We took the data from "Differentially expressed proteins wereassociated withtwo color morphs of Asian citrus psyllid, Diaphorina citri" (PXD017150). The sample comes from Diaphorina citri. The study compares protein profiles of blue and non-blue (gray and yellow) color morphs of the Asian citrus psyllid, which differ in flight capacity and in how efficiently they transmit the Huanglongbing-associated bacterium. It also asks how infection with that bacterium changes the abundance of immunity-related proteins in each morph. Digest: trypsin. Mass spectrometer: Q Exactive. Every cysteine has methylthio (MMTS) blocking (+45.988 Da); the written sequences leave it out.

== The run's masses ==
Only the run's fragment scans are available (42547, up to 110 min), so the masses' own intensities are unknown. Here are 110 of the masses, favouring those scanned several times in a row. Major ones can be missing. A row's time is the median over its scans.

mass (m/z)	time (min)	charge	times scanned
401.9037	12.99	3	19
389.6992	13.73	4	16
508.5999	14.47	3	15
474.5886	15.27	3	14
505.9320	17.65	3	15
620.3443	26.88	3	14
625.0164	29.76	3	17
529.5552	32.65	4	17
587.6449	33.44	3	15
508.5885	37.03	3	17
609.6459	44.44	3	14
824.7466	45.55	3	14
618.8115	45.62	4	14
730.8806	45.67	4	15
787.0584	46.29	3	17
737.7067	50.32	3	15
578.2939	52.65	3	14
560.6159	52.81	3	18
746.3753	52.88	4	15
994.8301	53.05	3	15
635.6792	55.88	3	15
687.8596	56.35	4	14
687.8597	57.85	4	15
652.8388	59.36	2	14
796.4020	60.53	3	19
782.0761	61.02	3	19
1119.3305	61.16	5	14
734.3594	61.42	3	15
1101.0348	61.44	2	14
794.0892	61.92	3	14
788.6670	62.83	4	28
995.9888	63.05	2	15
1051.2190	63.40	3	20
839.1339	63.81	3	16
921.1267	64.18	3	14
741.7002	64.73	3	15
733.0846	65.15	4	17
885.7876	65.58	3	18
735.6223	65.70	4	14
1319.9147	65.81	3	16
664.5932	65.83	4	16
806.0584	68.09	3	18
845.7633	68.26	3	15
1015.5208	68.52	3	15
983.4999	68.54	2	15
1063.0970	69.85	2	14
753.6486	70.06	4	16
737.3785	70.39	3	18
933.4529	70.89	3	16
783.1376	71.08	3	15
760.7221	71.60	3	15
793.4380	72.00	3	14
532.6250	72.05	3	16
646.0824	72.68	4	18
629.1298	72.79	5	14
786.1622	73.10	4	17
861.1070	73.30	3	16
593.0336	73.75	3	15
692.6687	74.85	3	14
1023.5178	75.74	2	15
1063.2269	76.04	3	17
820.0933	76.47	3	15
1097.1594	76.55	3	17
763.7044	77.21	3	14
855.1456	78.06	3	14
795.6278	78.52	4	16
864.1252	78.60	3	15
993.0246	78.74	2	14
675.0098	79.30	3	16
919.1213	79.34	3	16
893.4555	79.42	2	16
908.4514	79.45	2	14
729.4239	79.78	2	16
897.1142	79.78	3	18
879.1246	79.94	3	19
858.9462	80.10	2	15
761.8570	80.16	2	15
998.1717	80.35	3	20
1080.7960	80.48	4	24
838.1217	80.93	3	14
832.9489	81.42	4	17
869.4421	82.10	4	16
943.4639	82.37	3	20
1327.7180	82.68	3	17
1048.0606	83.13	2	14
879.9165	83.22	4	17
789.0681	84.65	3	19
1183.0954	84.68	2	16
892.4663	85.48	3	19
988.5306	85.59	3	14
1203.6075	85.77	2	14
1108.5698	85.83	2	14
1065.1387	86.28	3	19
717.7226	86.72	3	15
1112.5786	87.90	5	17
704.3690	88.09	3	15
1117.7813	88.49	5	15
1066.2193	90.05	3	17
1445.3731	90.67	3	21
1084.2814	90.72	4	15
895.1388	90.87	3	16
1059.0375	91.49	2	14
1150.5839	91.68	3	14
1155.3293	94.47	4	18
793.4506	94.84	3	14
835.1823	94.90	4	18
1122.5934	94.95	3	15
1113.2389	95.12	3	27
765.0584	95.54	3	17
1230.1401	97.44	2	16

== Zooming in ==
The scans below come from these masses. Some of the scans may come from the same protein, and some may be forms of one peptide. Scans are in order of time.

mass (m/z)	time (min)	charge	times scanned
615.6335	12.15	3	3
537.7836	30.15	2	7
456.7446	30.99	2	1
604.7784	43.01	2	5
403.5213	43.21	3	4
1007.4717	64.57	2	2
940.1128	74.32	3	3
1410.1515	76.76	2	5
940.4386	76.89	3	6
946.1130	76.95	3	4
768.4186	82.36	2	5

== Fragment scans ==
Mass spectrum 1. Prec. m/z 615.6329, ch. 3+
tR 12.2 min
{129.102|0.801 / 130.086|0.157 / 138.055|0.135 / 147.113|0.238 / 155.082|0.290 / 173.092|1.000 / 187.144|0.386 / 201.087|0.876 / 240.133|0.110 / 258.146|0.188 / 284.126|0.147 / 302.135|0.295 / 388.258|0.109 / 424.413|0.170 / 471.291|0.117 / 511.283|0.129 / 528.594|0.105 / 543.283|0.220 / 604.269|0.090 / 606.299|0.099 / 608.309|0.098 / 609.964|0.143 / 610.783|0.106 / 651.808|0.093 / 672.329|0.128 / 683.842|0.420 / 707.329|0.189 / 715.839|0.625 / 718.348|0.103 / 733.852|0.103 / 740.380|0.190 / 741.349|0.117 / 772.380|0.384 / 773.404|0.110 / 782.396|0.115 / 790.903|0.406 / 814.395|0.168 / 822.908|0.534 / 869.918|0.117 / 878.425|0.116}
Best candidate: AETLSEEHRQEM[Oxidation]LQK
ID confidence: firm
Protein: Cytochrome c oxidase subunit 4 (LOC103509664, A0A1S3D1T5)
Peak labels:
- 129.102: y1-H2O
- 130.086: y1-NH3
- 147.113: y1
- 173.092: a2
- 201.087: b2
- 258.146: y2-NH3
- 284.126: b3-H2O
- 302.135: b3
- 388.258: y3
- 471.291: y4-CH4SO
- 511.283: y8-CH4SO(2+)
- 543.283: y8(2+)
- 672.329: y10(2+)
- 683.842: y11-CH4SO(2+)
- 707.329: y11-NH3(2+)
- 715.839: y11(2+)
- 740.380: y12-CH4SO(2+)
- 772.380: y12(2+)
- 790.903: y13-CH4SO(2+)
- 814.395: y13-NH3(2+)
- 822.908: y13(2+)
- 878.425: y14-H2O(2+)

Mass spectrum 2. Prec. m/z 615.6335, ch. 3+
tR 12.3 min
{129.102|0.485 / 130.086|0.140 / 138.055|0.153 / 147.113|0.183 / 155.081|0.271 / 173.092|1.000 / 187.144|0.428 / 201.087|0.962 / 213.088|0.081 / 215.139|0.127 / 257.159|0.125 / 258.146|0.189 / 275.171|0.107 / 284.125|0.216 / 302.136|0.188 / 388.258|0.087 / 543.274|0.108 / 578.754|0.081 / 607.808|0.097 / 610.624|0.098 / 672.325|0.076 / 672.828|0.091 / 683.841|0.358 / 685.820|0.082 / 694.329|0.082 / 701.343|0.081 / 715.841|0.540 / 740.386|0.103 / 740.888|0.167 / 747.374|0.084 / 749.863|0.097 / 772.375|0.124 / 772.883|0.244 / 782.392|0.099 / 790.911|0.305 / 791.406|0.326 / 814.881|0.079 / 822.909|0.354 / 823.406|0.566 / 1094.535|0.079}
The same precursor as scan 1 and at about the same time. Shared peaks include scan 1's b3, y1, y3, y8(2+), y10(2+), y11(2+), y12(2+) and y13(2+).
Best candidate: AETLSEEHRQEM[Oxidation]LQK
ID confidence: firm
Protein: Cytochrome c oxidase subunit 4 (LOC103509664, A0A1S3D1T5)
Peak labels:
- 129.102: y1-H2O
- 130.086: y1-NH3
- 147.113: y1
- 173.092: a2
- 187.144: int. TL-CO
- 201.087: b2
- 215.139: int. TL
- 257.159: y2-H2O
- 258.146: y2-NH3
- 275.171: y2
- 284.125: b3-H2O
- 302.136: b3
- 388.258: y3
- 543.274: y8(2+)
- 607.808: y9(2+)
- 672.325: y10(2+)
- 672.828: y10(2+) isotope
- 683.841: y11-CH4SO(2+)
- 715.841: y11(2+)
- 740.386: y12-CH4SO(2+)
- 740.888: y12-CH4SO(2+) isotope
- 772.375: y12(2+)
- 790.911: y13-CH4SO(2+)
- 822.909: y13(2+)
- 823.406: y13(2+) isotope

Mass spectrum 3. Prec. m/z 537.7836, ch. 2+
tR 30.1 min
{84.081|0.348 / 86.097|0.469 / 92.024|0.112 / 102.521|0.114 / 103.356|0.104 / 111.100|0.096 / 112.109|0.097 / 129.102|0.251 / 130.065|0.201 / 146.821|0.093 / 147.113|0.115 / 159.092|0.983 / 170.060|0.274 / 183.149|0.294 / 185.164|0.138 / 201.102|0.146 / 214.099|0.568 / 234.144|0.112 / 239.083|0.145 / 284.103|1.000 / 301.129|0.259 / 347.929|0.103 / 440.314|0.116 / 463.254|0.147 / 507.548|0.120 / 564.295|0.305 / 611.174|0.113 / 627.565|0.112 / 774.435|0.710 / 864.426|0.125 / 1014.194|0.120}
Best candidate: WNPITGTASK
ID confidence: firm
Protein: Cytochrome c oxidase subunit 4 (LOC103509664, A0A1S3D1T5)
Peak labels:
- 84.081: Imm-K-NH3
- 86.097: Imm-L/I
- 129.102: y1-H2O
- 147.113: y1
- 159.092: Imm-W
- 234.144: y2
- 284.103: b2-NH3
- 301.129: b2
- 463.254: y5
- 564.295: y6
- 774.435: y8

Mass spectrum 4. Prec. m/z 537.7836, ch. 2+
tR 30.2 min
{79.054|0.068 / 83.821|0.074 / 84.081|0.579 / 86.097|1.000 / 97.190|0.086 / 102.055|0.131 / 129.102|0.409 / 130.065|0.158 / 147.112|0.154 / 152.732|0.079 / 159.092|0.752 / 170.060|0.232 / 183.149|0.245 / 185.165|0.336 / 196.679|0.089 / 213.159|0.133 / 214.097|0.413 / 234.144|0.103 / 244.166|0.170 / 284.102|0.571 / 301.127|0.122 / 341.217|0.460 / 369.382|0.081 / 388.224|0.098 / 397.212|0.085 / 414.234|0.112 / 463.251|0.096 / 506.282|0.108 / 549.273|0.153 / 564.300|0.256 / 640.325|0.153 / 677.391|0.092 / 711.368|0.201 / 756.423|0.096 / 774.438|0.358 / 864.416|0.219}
The same precursor as scan 3 and at about the same time. Shared peaks include scan 3's b2, y1, y2, y5, y6 and y8.
Best candidate: WNPITGTASK
ID confidence: firm
Protein: Cytochrome c oxidase subunit 4 (LOC103509664, A0A1S3D1T5)
Peak labels:
- 84.081: Imm-K-NH3
- 86.097: Imm-L/I
- 129.102: y1-H2O
- 147.112: y1
- 159.092: Imm-W
- 234.144: y2
- 284.102: b2-NH3
- 301.127: b2
- 388.224: y4-H2O
- 463.251: y5
- 564.300: y6
- 677.391: y7
- 756.423: y8-H2O
- 774.438: y8
Likely co-fragmented peptide: KGLDPEALTGKYPPK/3 at m/z 538.64, with y2 244.166, y3 341.217, b4 414.234, b6 640.325, b7 711.368

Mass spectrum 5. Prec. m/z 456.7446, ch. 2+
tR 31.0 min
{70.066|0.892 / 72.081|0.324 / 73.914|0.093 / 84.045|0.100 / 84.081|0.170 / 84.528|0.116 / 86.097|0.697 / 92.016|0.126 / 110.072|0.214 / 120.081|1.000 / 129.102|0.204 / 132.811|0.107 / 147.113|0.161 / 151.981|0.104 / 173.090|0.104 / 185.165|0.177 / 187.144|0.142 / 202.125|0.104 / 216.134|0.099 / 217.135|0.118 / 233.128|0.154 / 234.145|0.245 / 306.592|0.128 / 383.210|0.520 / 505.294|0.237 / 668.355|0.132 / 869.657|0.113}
Best candidate: FPYTGLSK
ID confidence: good
Protein: alkaline phosphatase (LOC103516265, A0A1S3DEL2)
Peak labels:
- 70.066: Imm-P
- 84.081: Imm-K-NH3
- 86.097: Imm-L/I
- 120.081: Imm-F
- 129.102: y1-H2O
- 147.113: y1
- 216.134: y2-H2O
- 217.135: a2
- 234.145: y2
- 383.210: y7(2+)
- 505.294: y5
- 668.355: y6

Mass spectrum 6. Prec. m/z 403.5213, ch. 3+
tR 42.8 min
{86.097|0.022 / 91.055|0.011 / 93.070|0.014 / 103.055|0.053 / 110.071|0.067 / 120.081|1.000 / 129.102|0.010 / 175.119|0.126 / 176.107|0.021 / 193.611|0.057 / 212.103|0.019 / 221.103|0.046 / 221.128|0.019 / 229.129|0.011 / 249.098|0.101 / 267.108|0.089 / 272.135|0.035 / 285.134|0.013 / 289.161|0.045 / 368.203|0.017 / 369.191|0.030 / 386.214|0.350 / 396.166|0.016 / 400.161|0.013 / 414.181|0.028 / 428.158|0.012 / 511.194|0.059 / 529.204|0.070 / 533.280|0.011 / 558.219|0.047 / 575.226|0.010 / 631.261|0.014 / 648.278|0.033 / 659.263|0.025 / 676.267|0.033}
Best candidate: EHFDFFPNR
ID confidence: firm
Protein: Cytochrome c oxidase subunit 4 (LOC103509664, A0A1S3D1T5)
Peak labels:
- 110.071: Imm-H
- 120.081: Imm-F
- 175.119: y1
- 193.611: y3(2+)
- 212.103: int. PN
- 249.098: b2-H2O
- 267.108: b2
- 272.135: y2-NH3
- 285.134: int. HF
- 289.161: y2
- 368.203: y3-H2O
- 369.191: y3-NH3
- 386.214: y3
- 396.166: b3-H2O
- 400.161: int. HFD
- 414.181: b3
- 511.194: b4-H2O
- 529.204: b4
- 533.280: y4
- 648.278: a5
- 676.267: b5

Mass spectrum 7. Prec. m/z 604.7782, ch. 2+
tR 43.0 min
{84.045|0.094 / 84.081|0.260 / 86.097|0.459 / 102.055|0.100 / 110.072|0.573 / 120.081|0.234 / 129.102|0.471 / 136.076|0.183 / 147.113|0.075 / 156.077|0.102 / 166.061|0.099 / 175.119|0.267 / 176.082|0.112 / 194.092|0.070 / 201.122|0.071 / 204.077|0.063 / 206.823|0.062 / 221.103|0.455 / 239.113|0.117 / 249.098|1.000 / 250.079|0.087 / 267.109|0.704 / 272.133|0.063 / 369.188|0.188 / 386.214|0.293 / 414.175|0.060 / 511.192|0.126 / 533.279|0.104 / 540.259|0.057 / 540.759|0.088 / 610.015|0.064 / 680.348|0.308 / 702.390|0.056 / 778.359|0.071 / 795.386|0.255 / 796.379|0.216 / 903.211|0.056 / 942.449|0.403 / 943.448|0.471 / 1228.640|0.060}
The same neutral mass as scan 6, in a different charge state and at about the same time. Shared peaks include that scan's b2, b3, y1, y3 and y4.
Best candidate: EHFDFFPNR
ID confidence: firm
Protein: Cytochrome c oxidase subunit 4 (LOC103509664, A0A1S3D1T5)
Peak labels:
- 84.045: Imm-E-H2O
- 102.055: a1
- 110.072: Imm-H
- 120.081: Imm-F
- 175.119: y1
- 239.113: a2
- 249.098: b2-H2O
- 267.109: b2
- 272.133: y2-NH3
- 369.188: y3-NH3
- 386.214: y3
- 414.175: b3
- 511.192: b4-H2O
- 533.279: y4
- 540.259: y8(2+)
- 680.348: y5
- 778.359: y6-NH3
- 795.386: y6
- 942.449: y7
- 943.448: y7 isotope

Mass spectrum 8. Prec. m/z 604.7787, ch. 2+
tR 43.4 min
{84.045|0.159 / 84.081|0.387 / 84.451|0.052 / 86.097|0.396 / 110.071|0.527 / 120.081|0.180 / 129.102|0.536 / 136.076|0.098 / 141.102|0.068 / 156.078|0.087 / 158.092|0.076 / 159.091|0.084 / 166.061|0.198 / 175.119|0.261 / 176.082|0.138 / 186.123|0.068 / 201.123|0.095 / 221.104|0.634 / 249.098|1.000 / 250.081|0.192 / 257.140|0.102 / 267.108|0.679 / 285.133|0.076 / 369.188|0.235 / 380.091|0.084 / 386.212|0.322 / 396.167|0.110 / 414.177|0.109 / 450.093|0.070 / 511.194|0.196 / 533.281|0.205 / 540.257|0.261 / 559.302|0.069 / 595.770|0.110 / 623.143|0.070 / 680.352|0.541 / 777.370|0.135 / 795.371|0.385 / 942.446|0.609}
Same neutral mass as scan 6, at another charge. Shared peaks include that scan's b2, b3, y1, y3 and y4.
Best candidate: EHFDFFPNR
ID confidence: firm
Protein: Cytochrome c oxidase subunit 4 (LOC103509664, A0A1S3D1T5)
Peak labels:
- 84.045: Imm-E-H2O
- 110.071: Imm-H
- 120.081: Imm-F
- 158.092: y1-NH3
- 175.119: y1
- 249.098: b2-H2O
- 257.140: int. HF-CO
- 267.108: b2
- 285.133: int. HF
- 369.188: y3-NH3
- 386.212: y3
- 396.167: b3-H2O
- 414.177: b3
- 511.194: b4-H2O
- 533.281: y4
- 540.257: y8(2+)
- 595.770: precursor-H2O(2+)
- 680.352: y5
- 777.370: y6-H2O
- 795.371: y6
- 942.446: y7

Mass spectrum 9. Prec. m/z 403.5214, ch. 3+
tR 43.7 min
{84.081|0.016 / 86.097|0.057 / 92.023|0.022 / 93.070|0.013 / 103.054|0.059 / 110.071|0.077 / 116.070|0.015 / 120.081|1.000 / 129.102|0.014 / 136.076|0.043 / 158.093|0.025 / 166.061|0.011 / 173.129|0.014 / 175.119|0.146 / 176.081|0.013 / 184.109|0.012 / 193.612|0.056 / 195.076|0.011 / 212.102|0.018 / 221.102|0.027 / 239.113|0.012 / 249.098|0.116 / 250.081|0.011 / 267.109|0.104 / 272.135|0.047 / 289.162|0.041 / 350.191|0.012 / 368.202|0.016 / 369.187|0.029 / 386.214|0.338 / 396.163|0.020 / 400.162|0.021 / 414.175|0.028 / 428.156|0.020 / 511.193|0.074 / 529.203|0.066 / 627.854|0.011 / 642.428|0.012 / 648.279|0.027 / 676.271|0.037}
The same precursor as scan 6. Recurring here: that scan's b2, b3, b4, b5, y1, y2, y3 and y3(2+).
Best candidate: EHFDFFPNR
ID confidence: firm
Protein: Cytochrome c oxidase subunit 4 (LOC103509664, A0A1S3D1T5)
Peak labels:
- 110.071: Imm-H
- 120.081: Imm-F
- 158.093: y1-NH3
- 175.119: y1
- 184.109: int. PN-CO
- 193.612: y3(2+)
- 212.102: int. PN
- 239.113: a2
- 249.098: b2-H2O
- 267.109: b2
- 272.135: y2-NH3
- 289.162: y2
- 368.202: y3-H2O
- 369.187: y3-NH3
- 386.214: y3
- 396.163: b3-H2O
- 400.162: int. HFD
- 414.175: b3
- 511.193: b4-H2O
- 529.203: b4
- 648.279: a5
- 676.271: b5

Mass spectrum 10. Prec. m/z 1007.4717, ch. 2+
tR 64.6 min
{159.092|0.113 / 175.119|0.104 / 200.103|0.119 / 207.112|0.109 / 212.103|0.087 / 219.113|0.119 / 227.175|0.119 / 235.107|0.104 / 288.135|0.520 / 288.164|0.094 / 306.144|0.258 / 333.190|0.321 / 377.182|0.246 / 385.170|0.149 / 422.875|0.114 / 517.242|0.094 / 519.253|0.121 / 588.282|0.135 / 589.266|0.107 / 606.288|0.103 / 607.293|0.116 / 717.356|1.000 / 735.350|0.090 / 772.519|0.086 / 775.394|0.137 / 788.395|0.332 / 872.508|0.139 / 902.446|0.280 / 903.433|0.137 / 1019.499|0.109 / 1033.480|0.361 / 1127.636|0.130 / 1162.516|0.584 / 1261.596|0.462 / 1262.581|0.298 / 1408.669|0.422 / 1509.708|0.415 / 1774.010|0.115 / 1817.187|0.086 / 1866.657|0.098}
Best candidate: ASFAQTFVEMNAPTGEWK
ID confidence: firm
Protein: Cytochrome c oxidase subunit 4 (LOC103509664, A0A1S3D1T5)
Peak labels:
- 159.092: Imm-W
- 200.103: int. AQ
- 207.112: int. SF-CO
- 219.113: int. FA
- 235.107: int. SF
- 288.135: b3-H2O
- 306.144: b3
- 333.190: y2
- 377.182: b4
- 385.170: int. PTGE
- 517.242: y9(2+)
- 519.253: y4
- 588.282: b6-H2O
- 589.266: b6-NH3
- 606.288: b6
- 717.356: y6
- 735.350: b7-H2O
- 788.395: y7
- 902.446: y8
- 1033.480: y9
- 1162.516: y10
- 1261.596: y11
- 1408.669: y12
- 1509.708: y13

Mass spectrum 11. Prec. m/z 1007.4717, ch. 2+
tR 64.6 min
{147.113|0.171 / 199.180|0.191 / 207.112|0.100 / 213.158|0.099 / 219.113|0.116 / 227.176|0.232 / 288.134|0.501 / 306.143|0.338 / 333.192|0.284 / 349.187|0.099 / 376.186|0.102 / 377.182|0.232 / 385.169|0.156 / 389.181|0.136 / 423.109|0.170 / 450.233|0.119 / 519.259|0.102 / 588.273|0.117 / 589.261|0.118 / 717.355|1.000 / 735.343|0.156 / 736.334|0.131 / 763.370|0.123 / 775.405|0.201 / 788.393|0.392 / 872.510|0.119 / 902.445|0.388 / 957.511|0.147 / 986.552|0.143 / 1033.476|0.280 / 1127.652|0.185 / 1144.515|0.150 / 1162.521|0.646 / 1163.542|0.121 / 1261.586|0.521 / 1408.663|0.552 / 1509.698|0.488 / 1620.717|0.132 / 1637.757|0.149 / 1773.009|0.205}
Same precursor as scan 10 and at about the same time. The peaks in common include scan 10's y6, y7, y8, y9, y10, y11, y12 and y13.
Best candidate: ASFAQTFVEMNAPTGEWK
ID confidence: firm
Protein: Cytochrome c oxidase subunit 4 (LOC103509664, A0A1S3D1T5)
Peak labels:
- 147.113: y1
- 219.113: int. FA
- 288.134: b3-H2O
- 306.143: b3
- 333.192: y2
- 349.187: a4
- 376.186: int. FVE
- 377.182: b4
- 385.169: int. PTGE
- 519.259: y4
- 588.273: b6-H2O
- 589.261: b6-NH3
- 717.355: y6
- 735.343: b7-H2O
- 736.334: b7-NH3
- 788.393: y7
- 902.445: y8
- 1033.476: y9
- 1144.515: y10-H2O
- 1162.521: y10
- 1261.586: y11
- 1408.663: y12
- 1509.698: y13
- 1620.717: y14-NH3
- 1637.757: y14

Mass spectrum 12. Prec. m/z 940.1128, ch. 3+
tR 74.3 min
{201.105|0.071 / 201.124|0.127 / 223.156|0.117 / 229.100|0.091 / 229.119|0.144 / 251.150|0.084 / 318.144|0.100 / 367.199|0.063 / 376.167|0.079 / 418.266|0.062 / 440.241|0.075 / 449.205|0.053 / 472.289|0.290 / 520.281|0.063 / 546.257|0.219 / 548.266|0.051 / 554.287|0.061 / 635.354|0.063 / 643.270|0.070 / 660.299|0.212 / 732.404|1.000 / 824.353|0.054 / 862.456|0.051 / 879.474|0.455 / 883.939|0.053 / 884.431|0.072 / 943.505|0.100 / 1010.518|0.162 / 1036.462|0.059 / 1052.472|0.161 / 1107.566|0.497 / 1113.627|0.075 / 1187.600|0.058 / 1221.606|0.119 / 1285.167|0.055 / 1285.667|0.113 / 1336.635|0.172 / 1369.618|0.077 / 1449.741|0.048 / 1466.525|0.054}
Best candidate: EVVGYGFNGEPGYIDNPMFPYPSIR
ID confidence: firm
Protein: Cytochrome c oxidase subunit 4 (LOC103509664, A0A1S3D1T5)
Peak labels:
- 201.105: int. PM-CO
- 201.124: a2
- 229.100: int. PM
- 229.119: b2
- 318.144: int. PGY
- 367.199: b4-H2O
- 376.167: int. PMF
- 440.241: y7(2+)
- 449.205: int. GYID
- 472.289: y4
- 520.281: a5
- 546.257: int. PGYID
- 548.266: b5
- 554.287: y9(2+)
- 635.354: y5
- 660.299: int. PGYIDN
- 732.404: y6
- 862.456: y7-NH3
- 879.474: y7
- 883.939: y15(2+)
- 1010.518: y8
- 1052.472: b10
- 1107.566: y9
- 1221.606: y10
- 1336.635: y11
- 1369.618: b13
- 1449.741: y12

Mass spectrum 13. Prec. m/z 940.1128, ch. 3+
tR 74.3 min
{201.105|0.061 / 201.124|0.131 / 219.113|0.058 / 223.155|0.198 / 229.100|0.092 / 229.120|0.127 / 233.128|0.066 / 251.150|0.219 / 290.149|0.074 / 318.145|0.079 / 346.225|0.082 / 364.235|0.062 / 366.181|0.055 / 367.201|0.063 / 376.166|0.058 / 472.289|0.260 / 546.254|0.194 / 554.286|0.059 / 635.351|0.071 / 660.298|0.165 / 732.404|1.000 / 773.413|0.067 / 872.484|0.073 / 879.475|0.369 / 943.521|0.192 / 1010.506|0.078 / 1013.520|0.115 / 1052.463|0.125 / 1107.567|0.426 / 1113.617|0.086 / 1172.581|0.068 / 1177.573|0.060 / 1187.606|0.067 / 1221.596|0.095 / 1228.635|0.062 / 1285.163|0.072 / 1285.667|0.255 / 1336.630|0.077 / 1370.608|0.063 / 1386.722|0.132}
Same precursor as scan 12 and at about the same time. Recurring here: that scan's y5, y6, y7, y8, y9, y9(2+), y10 and y11.
Best candidate: EVVGYGFNGEPGYIDNPMFPYPSIR
ID confidence: good
Protein: Cytochrome c oxidase subunit 4 (LOC103509664, A0A1S3D1T5)
Peak labels:
- 201.105: int. PM-CO
- 201.124: a2
- 229.100: int. PM
- 229.120: b2
- 318.145: int. PGY
- 367.201: b4-H2O
- 376.166: int. PMF
- 472.289: y4
- 546.254: int. PGYID
- 554.286: y9(2+)
- 635.351: y5
- 660.298: y11-NH3(2+)
- 732.404: y6
- 879.475: y7
- 1010.506: y8
- 1052.463: b10
- 1107.567: y9
- 1221.596: y10
- 1336.630: y11

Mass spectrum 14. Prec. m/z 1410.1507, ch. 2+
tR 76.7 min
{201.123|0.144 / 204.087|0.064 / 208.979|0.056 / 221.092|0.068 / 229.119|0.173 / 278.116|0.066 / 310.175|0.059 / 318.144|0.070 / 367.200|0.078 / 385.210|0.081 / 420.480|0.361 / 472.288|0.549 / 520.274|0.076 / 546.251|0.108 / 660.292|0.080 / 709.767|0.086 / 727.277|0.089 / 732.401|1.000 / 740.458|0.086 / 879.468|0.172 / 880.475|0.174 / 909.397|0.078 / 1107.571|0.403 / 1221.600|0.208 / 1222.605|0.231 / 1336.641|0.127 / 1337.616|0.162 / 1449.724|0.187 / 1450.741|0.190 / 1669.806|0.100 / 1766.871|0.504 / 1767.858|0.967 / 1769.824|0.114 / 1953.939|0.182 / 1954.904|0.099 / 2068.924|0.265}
Against scan 12, the neutral mass is about 0.97 Da heavier. Shared peaks include scan 12's b2, y4, y6, y7, y9, y10, y11 and y12.
Best candidate: EVVGYGFN[Deamidated]GEPGYIDNPMFPYPSIR
ID confidence: good
Protein: Cytochrome c oxidase subunit 4 (LOC103509664, A0A1S3D1T5)
Peak labels:
- 201.123: a2
- 221.092: int. GY
- 229.119: b2
- 278.116: int. GYG
- 310.175: b3-H2O
- 318.144: int. PGY
- 367.200: b4-H2O
- 385.210: b4
- 472.288: y4
- 732.401: y6
- 879.468: y7
- 880.475: y7 isotope
- 1107.571: y9
- 1221.600: y10
- 1222.605: y10 isotope
- 1336.641: y11
- 1449.724: y12
- 1669.806: y14
- 1766.871: y15

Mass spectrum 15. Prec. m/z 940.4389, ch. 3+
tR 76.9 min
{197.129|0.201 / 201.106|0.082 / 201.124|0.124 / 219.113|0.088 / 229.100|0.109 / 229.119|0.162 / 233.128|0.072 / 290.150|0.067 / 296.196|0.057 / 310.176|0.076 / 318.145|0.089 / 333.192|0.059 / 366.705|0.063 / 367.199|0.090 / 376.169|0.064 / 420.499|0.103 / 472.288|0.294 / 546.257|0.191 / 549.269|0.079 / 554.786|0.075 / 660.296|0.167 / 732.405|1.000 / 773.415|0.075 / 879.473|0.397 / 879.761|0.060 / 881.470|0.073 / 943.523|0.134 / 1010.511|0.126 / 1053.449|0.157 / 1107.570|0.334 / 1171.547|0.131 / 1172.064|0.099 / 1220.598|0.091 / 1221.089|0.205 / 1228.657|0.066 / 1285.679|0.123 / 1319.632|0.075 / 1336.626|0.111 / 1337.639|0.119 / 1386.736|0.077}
The same neutral mass as scan 14, in a different charge state and at about the same time. Recurring here: that scan's b2, y4, y6, y7, y9 and y11.
Best candidate: EVVGYGFN[Deamidated]GEPGYIDNPMFPYPSIR
ID confidence: fair
Protein: Cytochrome c oxidase subunit 4 (LOC103509664, A0A1S3D1T5), if the peptide is right
Peak labels:
- 201.106: int. PM-CO
- 201.124: a2
- 229.100: int. PM
- 229.119: b2
- 310.176: b3-H2O
- 318.145: int. PGY
- 366.705: y6(2+)
- 367.199: b4-H2O
- 376.169: int. PMF
- 472.288: y4
- 546.257: int. PGYID
- 660.296: int. PGYIDN
- 732.405: y6
- 879.473: y7
- 1010.511: y8
- 1053.449: b10
- 1107.570: y9
- 1336.626: y11
- 1337.639: y11 isotope

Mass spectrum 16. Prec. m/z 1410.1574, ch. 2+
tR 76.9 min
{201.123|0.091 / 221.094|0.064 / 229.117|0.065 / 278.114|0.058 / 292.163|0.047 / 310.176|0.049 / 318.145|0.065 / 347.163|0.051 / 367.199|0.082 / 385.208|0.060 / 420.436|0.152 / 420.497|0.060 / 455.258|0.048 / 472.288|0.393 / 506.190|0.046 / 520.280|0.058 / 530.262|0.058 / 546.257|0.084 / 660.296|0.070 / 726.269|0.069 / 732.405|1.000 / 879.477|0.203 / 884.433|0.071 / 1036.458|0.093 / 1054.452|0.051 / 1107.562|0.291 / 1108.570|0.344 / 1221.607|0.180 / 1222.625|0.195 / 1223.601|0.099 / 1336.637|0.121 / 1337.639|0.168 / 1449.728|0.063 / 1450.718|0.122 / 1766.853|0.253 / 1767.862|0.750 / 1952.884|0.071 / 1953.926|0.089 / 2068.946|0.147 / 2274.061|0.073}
The same precursor as scan 14 and at about the same time. Shared peaks include that scan's y4, y6, y7, y9, y10, y11, y12 and y15.
Best candidate: EVVGYGFN[Deamidated]GEPGYIDNPMFPYPSIR
ID confidence: good
Protein: Cytochrome c oxidase subunit 4 (LOC103509664, A0A1S3D1T5)
Peak labels:
- 201.123: a2
- 221.094: int. GY
- 229.117: b2
- 278.114: int. GYG
- 310.176: b3-H2O
- 318.145: int. PGY
- 367.199: b4-H2O
- 385.208: b4
- 455.258: y4-NH3
- 472.288: y4
- 530.262: b5-H2O
- 546.257: int. PGYID
- 660.296: int. PGYIDN
- 732.405: y6
- 879.477: y7
- 1107.562: y9
- 1108.570: y9 isotope
- 1221.607: y10
- 1336.637: y11
- 1337.639: y11 isotope
- 1449.728: y12
- 1766.853: y15

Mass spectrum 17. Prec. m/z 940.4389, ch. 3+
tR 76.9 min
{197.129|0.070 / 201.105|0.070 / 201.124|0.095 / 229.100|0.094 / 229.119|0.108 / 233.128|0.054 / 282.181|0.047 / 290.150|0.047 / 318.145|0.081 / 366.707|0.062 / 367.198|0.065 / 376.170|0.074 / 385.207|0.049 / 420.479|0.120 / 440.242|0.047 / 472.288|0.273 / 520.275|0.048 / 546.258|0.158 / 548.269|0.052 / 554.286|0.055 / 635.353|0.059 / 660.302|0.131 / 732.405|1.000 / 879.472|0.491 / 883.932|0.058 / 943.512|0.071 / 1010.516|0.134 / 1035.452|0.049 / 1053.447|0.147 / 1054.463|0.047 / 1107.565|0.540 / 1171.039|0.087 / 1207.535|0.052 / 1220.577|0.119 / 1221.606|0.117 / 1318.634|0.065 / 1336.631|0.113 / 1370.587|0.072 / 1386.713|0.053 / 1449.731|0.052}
Same neutral mass as scan 16, in a different charge state and at about the same time. The peaks in common include that scan's b4, y4, y6, y7, y9, y10, y11 and y12.
Best candidate: EVVGYGFN[Deamidated]GEPGYIDNPMFPYPSIR
ID confidence: good
Protein: Cytochrome c oxidase subunit 4 (LOC103509664, A0A1S3D1T5)
Peak labels:
- 201.105: int. PM-CO
- 201.124: a2
- 229.100: int. PM
- 229.119: b2
- 318.145: int. PGY
- 366.707: y6(2+)
- 367.198: b4-H2O
- 376.170: int. PMF
- 385.207: b4
- 440.242: y7(2+)
- 472.288: y4
- 520.275: a5
- 546.258: int. PGYID
- 548.269: b5
- 554.286: y9(2+)
- 635.353: y5
- 660.302: y11-NH3(2+)
- 732.405: y6
- 879.472: y7
- 883.932: y15(2+)
- 1010.516: y8
- 1035.452: b10-H2O
- 1053.447: b10
- 1107.565: y9
- 1207.535: b12
- 1221.606: y10
- 1318.634: y11-H2O
- 1336.631: y11
- 1370.587: b13
- 1449.731: y12

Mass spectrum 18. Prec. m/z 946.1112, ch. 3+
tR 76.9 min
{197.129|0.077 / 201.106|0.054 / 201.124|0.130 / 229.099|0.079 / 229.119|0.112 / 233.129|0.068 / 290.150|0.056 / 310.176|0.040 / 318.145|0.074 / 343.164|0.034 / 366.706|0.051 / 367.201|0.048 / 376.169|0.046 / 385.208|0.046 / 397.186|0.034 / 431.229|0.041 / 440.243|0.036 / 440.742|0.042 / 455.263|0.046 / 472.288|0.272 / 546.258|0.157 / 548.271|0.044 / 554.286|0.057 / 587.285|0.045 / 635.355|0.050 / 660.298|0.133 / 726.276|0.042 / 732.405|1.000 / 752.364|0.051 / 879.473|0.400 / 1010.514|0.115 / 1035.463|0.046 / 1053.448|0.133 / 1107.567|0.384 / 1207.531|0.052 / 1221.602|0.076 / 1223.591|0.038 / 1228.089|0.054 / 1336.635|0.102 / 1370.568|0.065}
Best candidate: EVVGYGFNGEP[Oxidation]GYIDNPMFPYPSIR via the M+2 peak
ID confidence: firm
Protein: Cytochrome c oxidase subunit 4 (LOC103509664, A0A1S3D1T5)
Peak labels:
- 201.106: int. PM-CO
- 201.124: a2
- 229.099: int. PM
- 229.119: b2
- 310.176: b3-H2O
- 343.164: int. IDN
- 366.706: y6(2+)
- 367.201: b4-H2O
- 376.169: int. PMF
- 385.208: b4
- 440.243: y7(2+)
- 440.742: y7(2+) isotope
- 455.263: y4-NH3
- 472.288: y4
- 548.271: b5
- 554.286: y9(2+)
- 587.285: b6-H2O
- 635.355: y5
- 732.405: y6
- 752.364: b7
- 879.473: y7
- 1010.514: y8
- 1107.567: y9
- 1221.602: y10
- 1336.635: y11

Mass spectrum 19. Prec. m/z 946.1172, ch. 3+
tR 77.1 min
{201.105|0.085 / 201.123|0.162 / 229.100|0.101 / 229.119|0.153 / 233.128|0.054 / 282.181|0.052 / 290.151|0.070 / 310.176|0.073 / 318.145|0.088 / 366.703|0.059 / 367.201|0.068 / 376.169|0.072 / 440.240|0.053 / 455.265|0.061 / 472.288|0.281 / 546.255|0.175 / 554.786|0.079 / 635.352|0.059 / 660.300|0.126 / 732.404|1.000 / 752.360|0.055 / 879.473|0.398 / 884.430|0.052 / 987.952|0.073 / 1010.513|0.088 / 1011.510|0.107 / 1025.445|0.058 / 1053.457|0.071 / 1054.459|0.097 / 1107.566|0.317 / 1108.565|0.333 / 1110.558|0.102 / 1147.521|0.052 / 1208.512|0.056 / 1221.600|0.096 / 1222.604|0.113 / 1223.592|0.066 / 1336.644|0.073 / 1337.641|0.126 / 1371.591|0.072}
Best candidate: EVVGYGFNGEP[Oxidation]GYIDNPMFPYPSIR via the M+2 peak
ID confidence: good
Protein: Cytochrome c oxidase subunit 4 (LOC103509664, A0A1S3D1T5)
Peak labels:
- 201.105: int. PM-CO
- 201.123: a2
- 229.100: int. PM
- 229.119: b2
- 310.176: b3-H2O
- 366.703: y6(2+)
- 367.201: b4-H2O
- 376.169: int. PMF
- 440.240: y7(2+)
- 455.265: y4-NH3
- 472.288: y4
- 635.352: y5
- 732.404: y6
- 752.360: b7
- 879.473: y7
- 1010.513: y8
- 1011.510: y8 isotope
- 1107.566: y9
- 1108.565: y9 isotope
- 1221.600: y10
- 1222.604: y10 isotope
- 1336.644: y11
- 1337.641: y11 isotope

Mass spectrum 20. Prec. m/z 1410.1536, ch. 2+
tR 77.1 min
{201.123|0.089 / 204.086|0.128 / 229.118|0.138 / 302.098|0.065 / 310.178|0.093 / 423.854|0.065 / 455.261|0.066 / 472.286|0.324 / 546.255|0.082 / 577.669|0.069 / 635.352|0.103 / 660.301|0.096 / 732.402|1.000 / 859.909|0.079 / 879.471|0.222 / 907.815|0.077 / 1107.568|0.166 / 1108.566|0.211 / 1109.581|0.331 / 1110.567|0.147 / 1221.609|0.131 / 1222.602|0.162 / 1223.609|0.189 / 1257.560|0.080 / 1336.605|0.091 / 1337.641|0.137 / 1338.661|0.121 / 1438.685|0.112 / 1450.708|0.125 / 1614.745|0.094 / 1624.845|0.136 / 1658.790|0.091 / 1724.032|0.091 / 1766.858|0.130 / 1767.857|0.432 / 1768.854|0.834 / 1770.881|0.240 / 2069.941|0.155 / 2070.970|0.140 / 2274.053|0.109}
The same neutral mass as scan 17, at another charge and at about the same time. A modification may sit on another residue here, which would move the fragments between the two sites. Recurring here: that scan's b2, y4, y5, y6, y7 and y9.
Best candidate: EVVGYGFNGEPGYIDN[Deamidated]PMFPYPSIR
ID confidence: fair
Protein: Cytochrome c oxidase subunit 4 (LOC103509664, A0A1S3D1T5), if the peptide is right
Peak labels:
- 201.123: a2
- 229.118: b2
- 310.178: b3-H2O
- 455.261: y4-NH3
- 472.286: y4
- 546.255: int. PGYID
- 635.352: y5
- 732.402: y6
- 879.471: y7
- 1107.568: y9
- 1108.566: y9 isotope
- 1222.602: y10
- 1223.609: y10 isotope
- 1336.605: y24-H2O(2+)
- 1337.641: y11
- 1450.708: y12
- 1767.857: y15
- 1768.854: y15 isotope

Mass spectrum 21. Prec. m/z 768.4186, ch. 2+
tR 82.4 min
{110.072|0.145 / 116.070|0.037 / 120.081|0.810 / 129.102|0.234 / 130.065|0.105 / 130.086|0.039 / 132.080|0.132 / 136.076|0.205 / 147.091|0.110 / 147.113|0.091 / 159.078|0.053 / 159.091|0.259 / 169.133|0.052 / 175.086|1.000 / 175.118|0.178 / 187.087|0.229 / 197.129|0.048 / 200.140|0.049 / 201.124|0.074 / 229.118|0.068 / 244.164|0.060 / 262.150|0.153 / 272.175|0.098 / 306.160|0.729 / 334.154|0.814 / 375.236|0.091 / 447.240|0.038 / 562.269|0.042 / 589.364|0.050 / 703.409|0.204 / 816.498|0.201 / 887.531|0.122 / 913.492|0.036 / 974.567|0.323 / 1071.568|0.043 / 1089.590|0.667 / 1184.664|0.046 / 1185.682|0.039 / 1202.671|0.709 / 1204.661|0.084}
Best candidate: FWIDSAINTLISR
ID confidence: firm
Protein: alkaline phosphatase (LOC103516265, A0A1S3DEL2)
Peak labels:
- 120.081: Imm-F
- 159.078: int. SA
- 159.091: Imm-W
- 175.118: y1
- 201.124: int. IS
- 229.118: int. ID
- 262.150: y2
- 306.160: a2
- 334.154: b2
- 375.236: y3
- 447.240: b3
- 562.269: b4
- 589.364: y5
- 703.409: y6
- 816.498: y7
- 887.531: y8
- 974.567: y9
- 1071.568: y10-H2O
- 1089.590: y10
- 1184.664: y11-H2O
- 1202.671: y11

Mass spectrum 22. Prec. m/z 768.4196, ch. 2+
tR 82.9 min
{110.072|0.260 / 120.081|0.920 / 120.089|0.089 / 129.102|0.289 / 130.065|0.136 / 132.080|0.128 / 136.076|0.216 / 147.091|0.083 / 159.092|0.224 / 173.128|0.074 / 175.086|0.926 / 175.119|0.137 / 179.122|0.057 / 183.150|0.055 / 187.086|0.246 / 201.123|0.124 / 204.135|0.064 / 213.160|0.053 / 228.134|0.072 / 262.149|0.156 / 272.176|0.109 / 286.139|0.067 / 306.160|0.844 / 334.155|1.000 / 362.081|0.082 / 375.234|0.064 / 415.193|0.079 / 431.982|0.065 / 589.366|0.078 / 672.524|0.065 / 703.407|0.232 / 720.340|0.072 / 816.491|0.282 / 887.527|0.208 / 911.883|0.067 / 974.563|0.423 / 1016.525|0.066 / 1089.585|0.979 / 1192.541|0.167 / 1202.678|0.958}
The same precursor as scan 21. The peaks in common include that scan's y3, y5, y6, y7, y8, y9, y10 and y11.
Best candidate: FWIDSAINTLISR
ID confidence: good
Protein: alkaline phosphatase (LOC103516265, A0A1S3DEL2)
Peak labels:
- 120.081: Imm-F
- 159.092: Imm-W
- 173.128: int. IS-CO
- 175.119: y1
- 201.123: int. IS
- 228.134: int. IN
- 262.149: y2
- 306.160: a2
- 334.155: b2
- 375.234: y3
- 589.366: y5
- 703.407: y6
- 720.340: b6
- 816.491: y7
- 887.527: y8
- 974.563: y9
- 1089.585: y10
- 1202.678: y11

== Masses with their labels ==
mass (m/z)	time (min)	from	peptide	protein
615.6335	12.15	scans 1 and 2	AETLSEEHRQEM[Oxidation]LQK	Cytochrome c oxidase subunit 4 (A0A1S3D1T5)
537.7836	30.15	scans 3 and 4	WNPITGTASK	Cytochrome c oxidase subunit 4 (A0A1S3D1T5)
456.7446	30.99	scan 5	FPYTGLSK	alkaline phosphatase (A0A1S3DEL2)
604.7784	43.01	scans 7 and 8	EHFDFFPNR	Cytochrome c oxidase subunit 4 (A0A1S3D1T5)
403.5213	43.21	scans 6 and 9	EHFDFFPNR	Cytochrome c oxidase subunit 4 (A0A1S3D1T5)
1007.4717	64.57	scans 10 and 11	ASFAQTFVEMNAPTGEWK	Cytochrome c oxidase subunit 4 (A0A1S3D1T5)
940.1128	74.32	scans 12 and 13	EVVGYGFNGEPGYIDNPMFPYPSIR	Cytochrome c oxidase subunit 4 (A0A1S3D1T5)
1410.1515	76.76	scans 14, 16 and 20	EVVGYGFN[Deamidated]GEPGYIDNPMFPYPSIR	Cytochrome c oxidase subunit 4 (A0A1S3D1T5)
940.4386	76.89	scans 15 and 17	EVVGYGFN[Deamidated]GEPGYIDNPMFPYPSIR	Cytochrome c oxidase subunit 4 (A0A1S3D1T5)
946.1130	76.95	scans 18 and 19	EVVGYGFNGEP[Oxidation]GYIDNPMFPYPSIR via the M+2 peak	Cytochrome c oxidase subunit 4 (A0A1S3D1T5)
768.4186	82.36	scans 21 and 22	FWIDSAINTLISR	alkaline phosphatase (A0A1S3DEL2)

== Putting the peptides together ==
- Scans 1, 2, 3, 4, 6, 7, 8, 9, 10, 11, 12, 13, 14, 16, 17, 18 and 19: 5 peptides of Cytochrome c oxidase subunit 4 (LOC103509664, A0A1S3D1T5). These scans cover residues 37-70, 103-120, 150-164 and 170-179 of its 189 residues. Scans 15 and 20 may belong here too.
- Scans 5, 21 and 22: 2 peptides of alkaline phosphatase (LOC103516265, A0A1S3DEL2). These scans cover residues 70-82 and 133-140 of its 571 residues.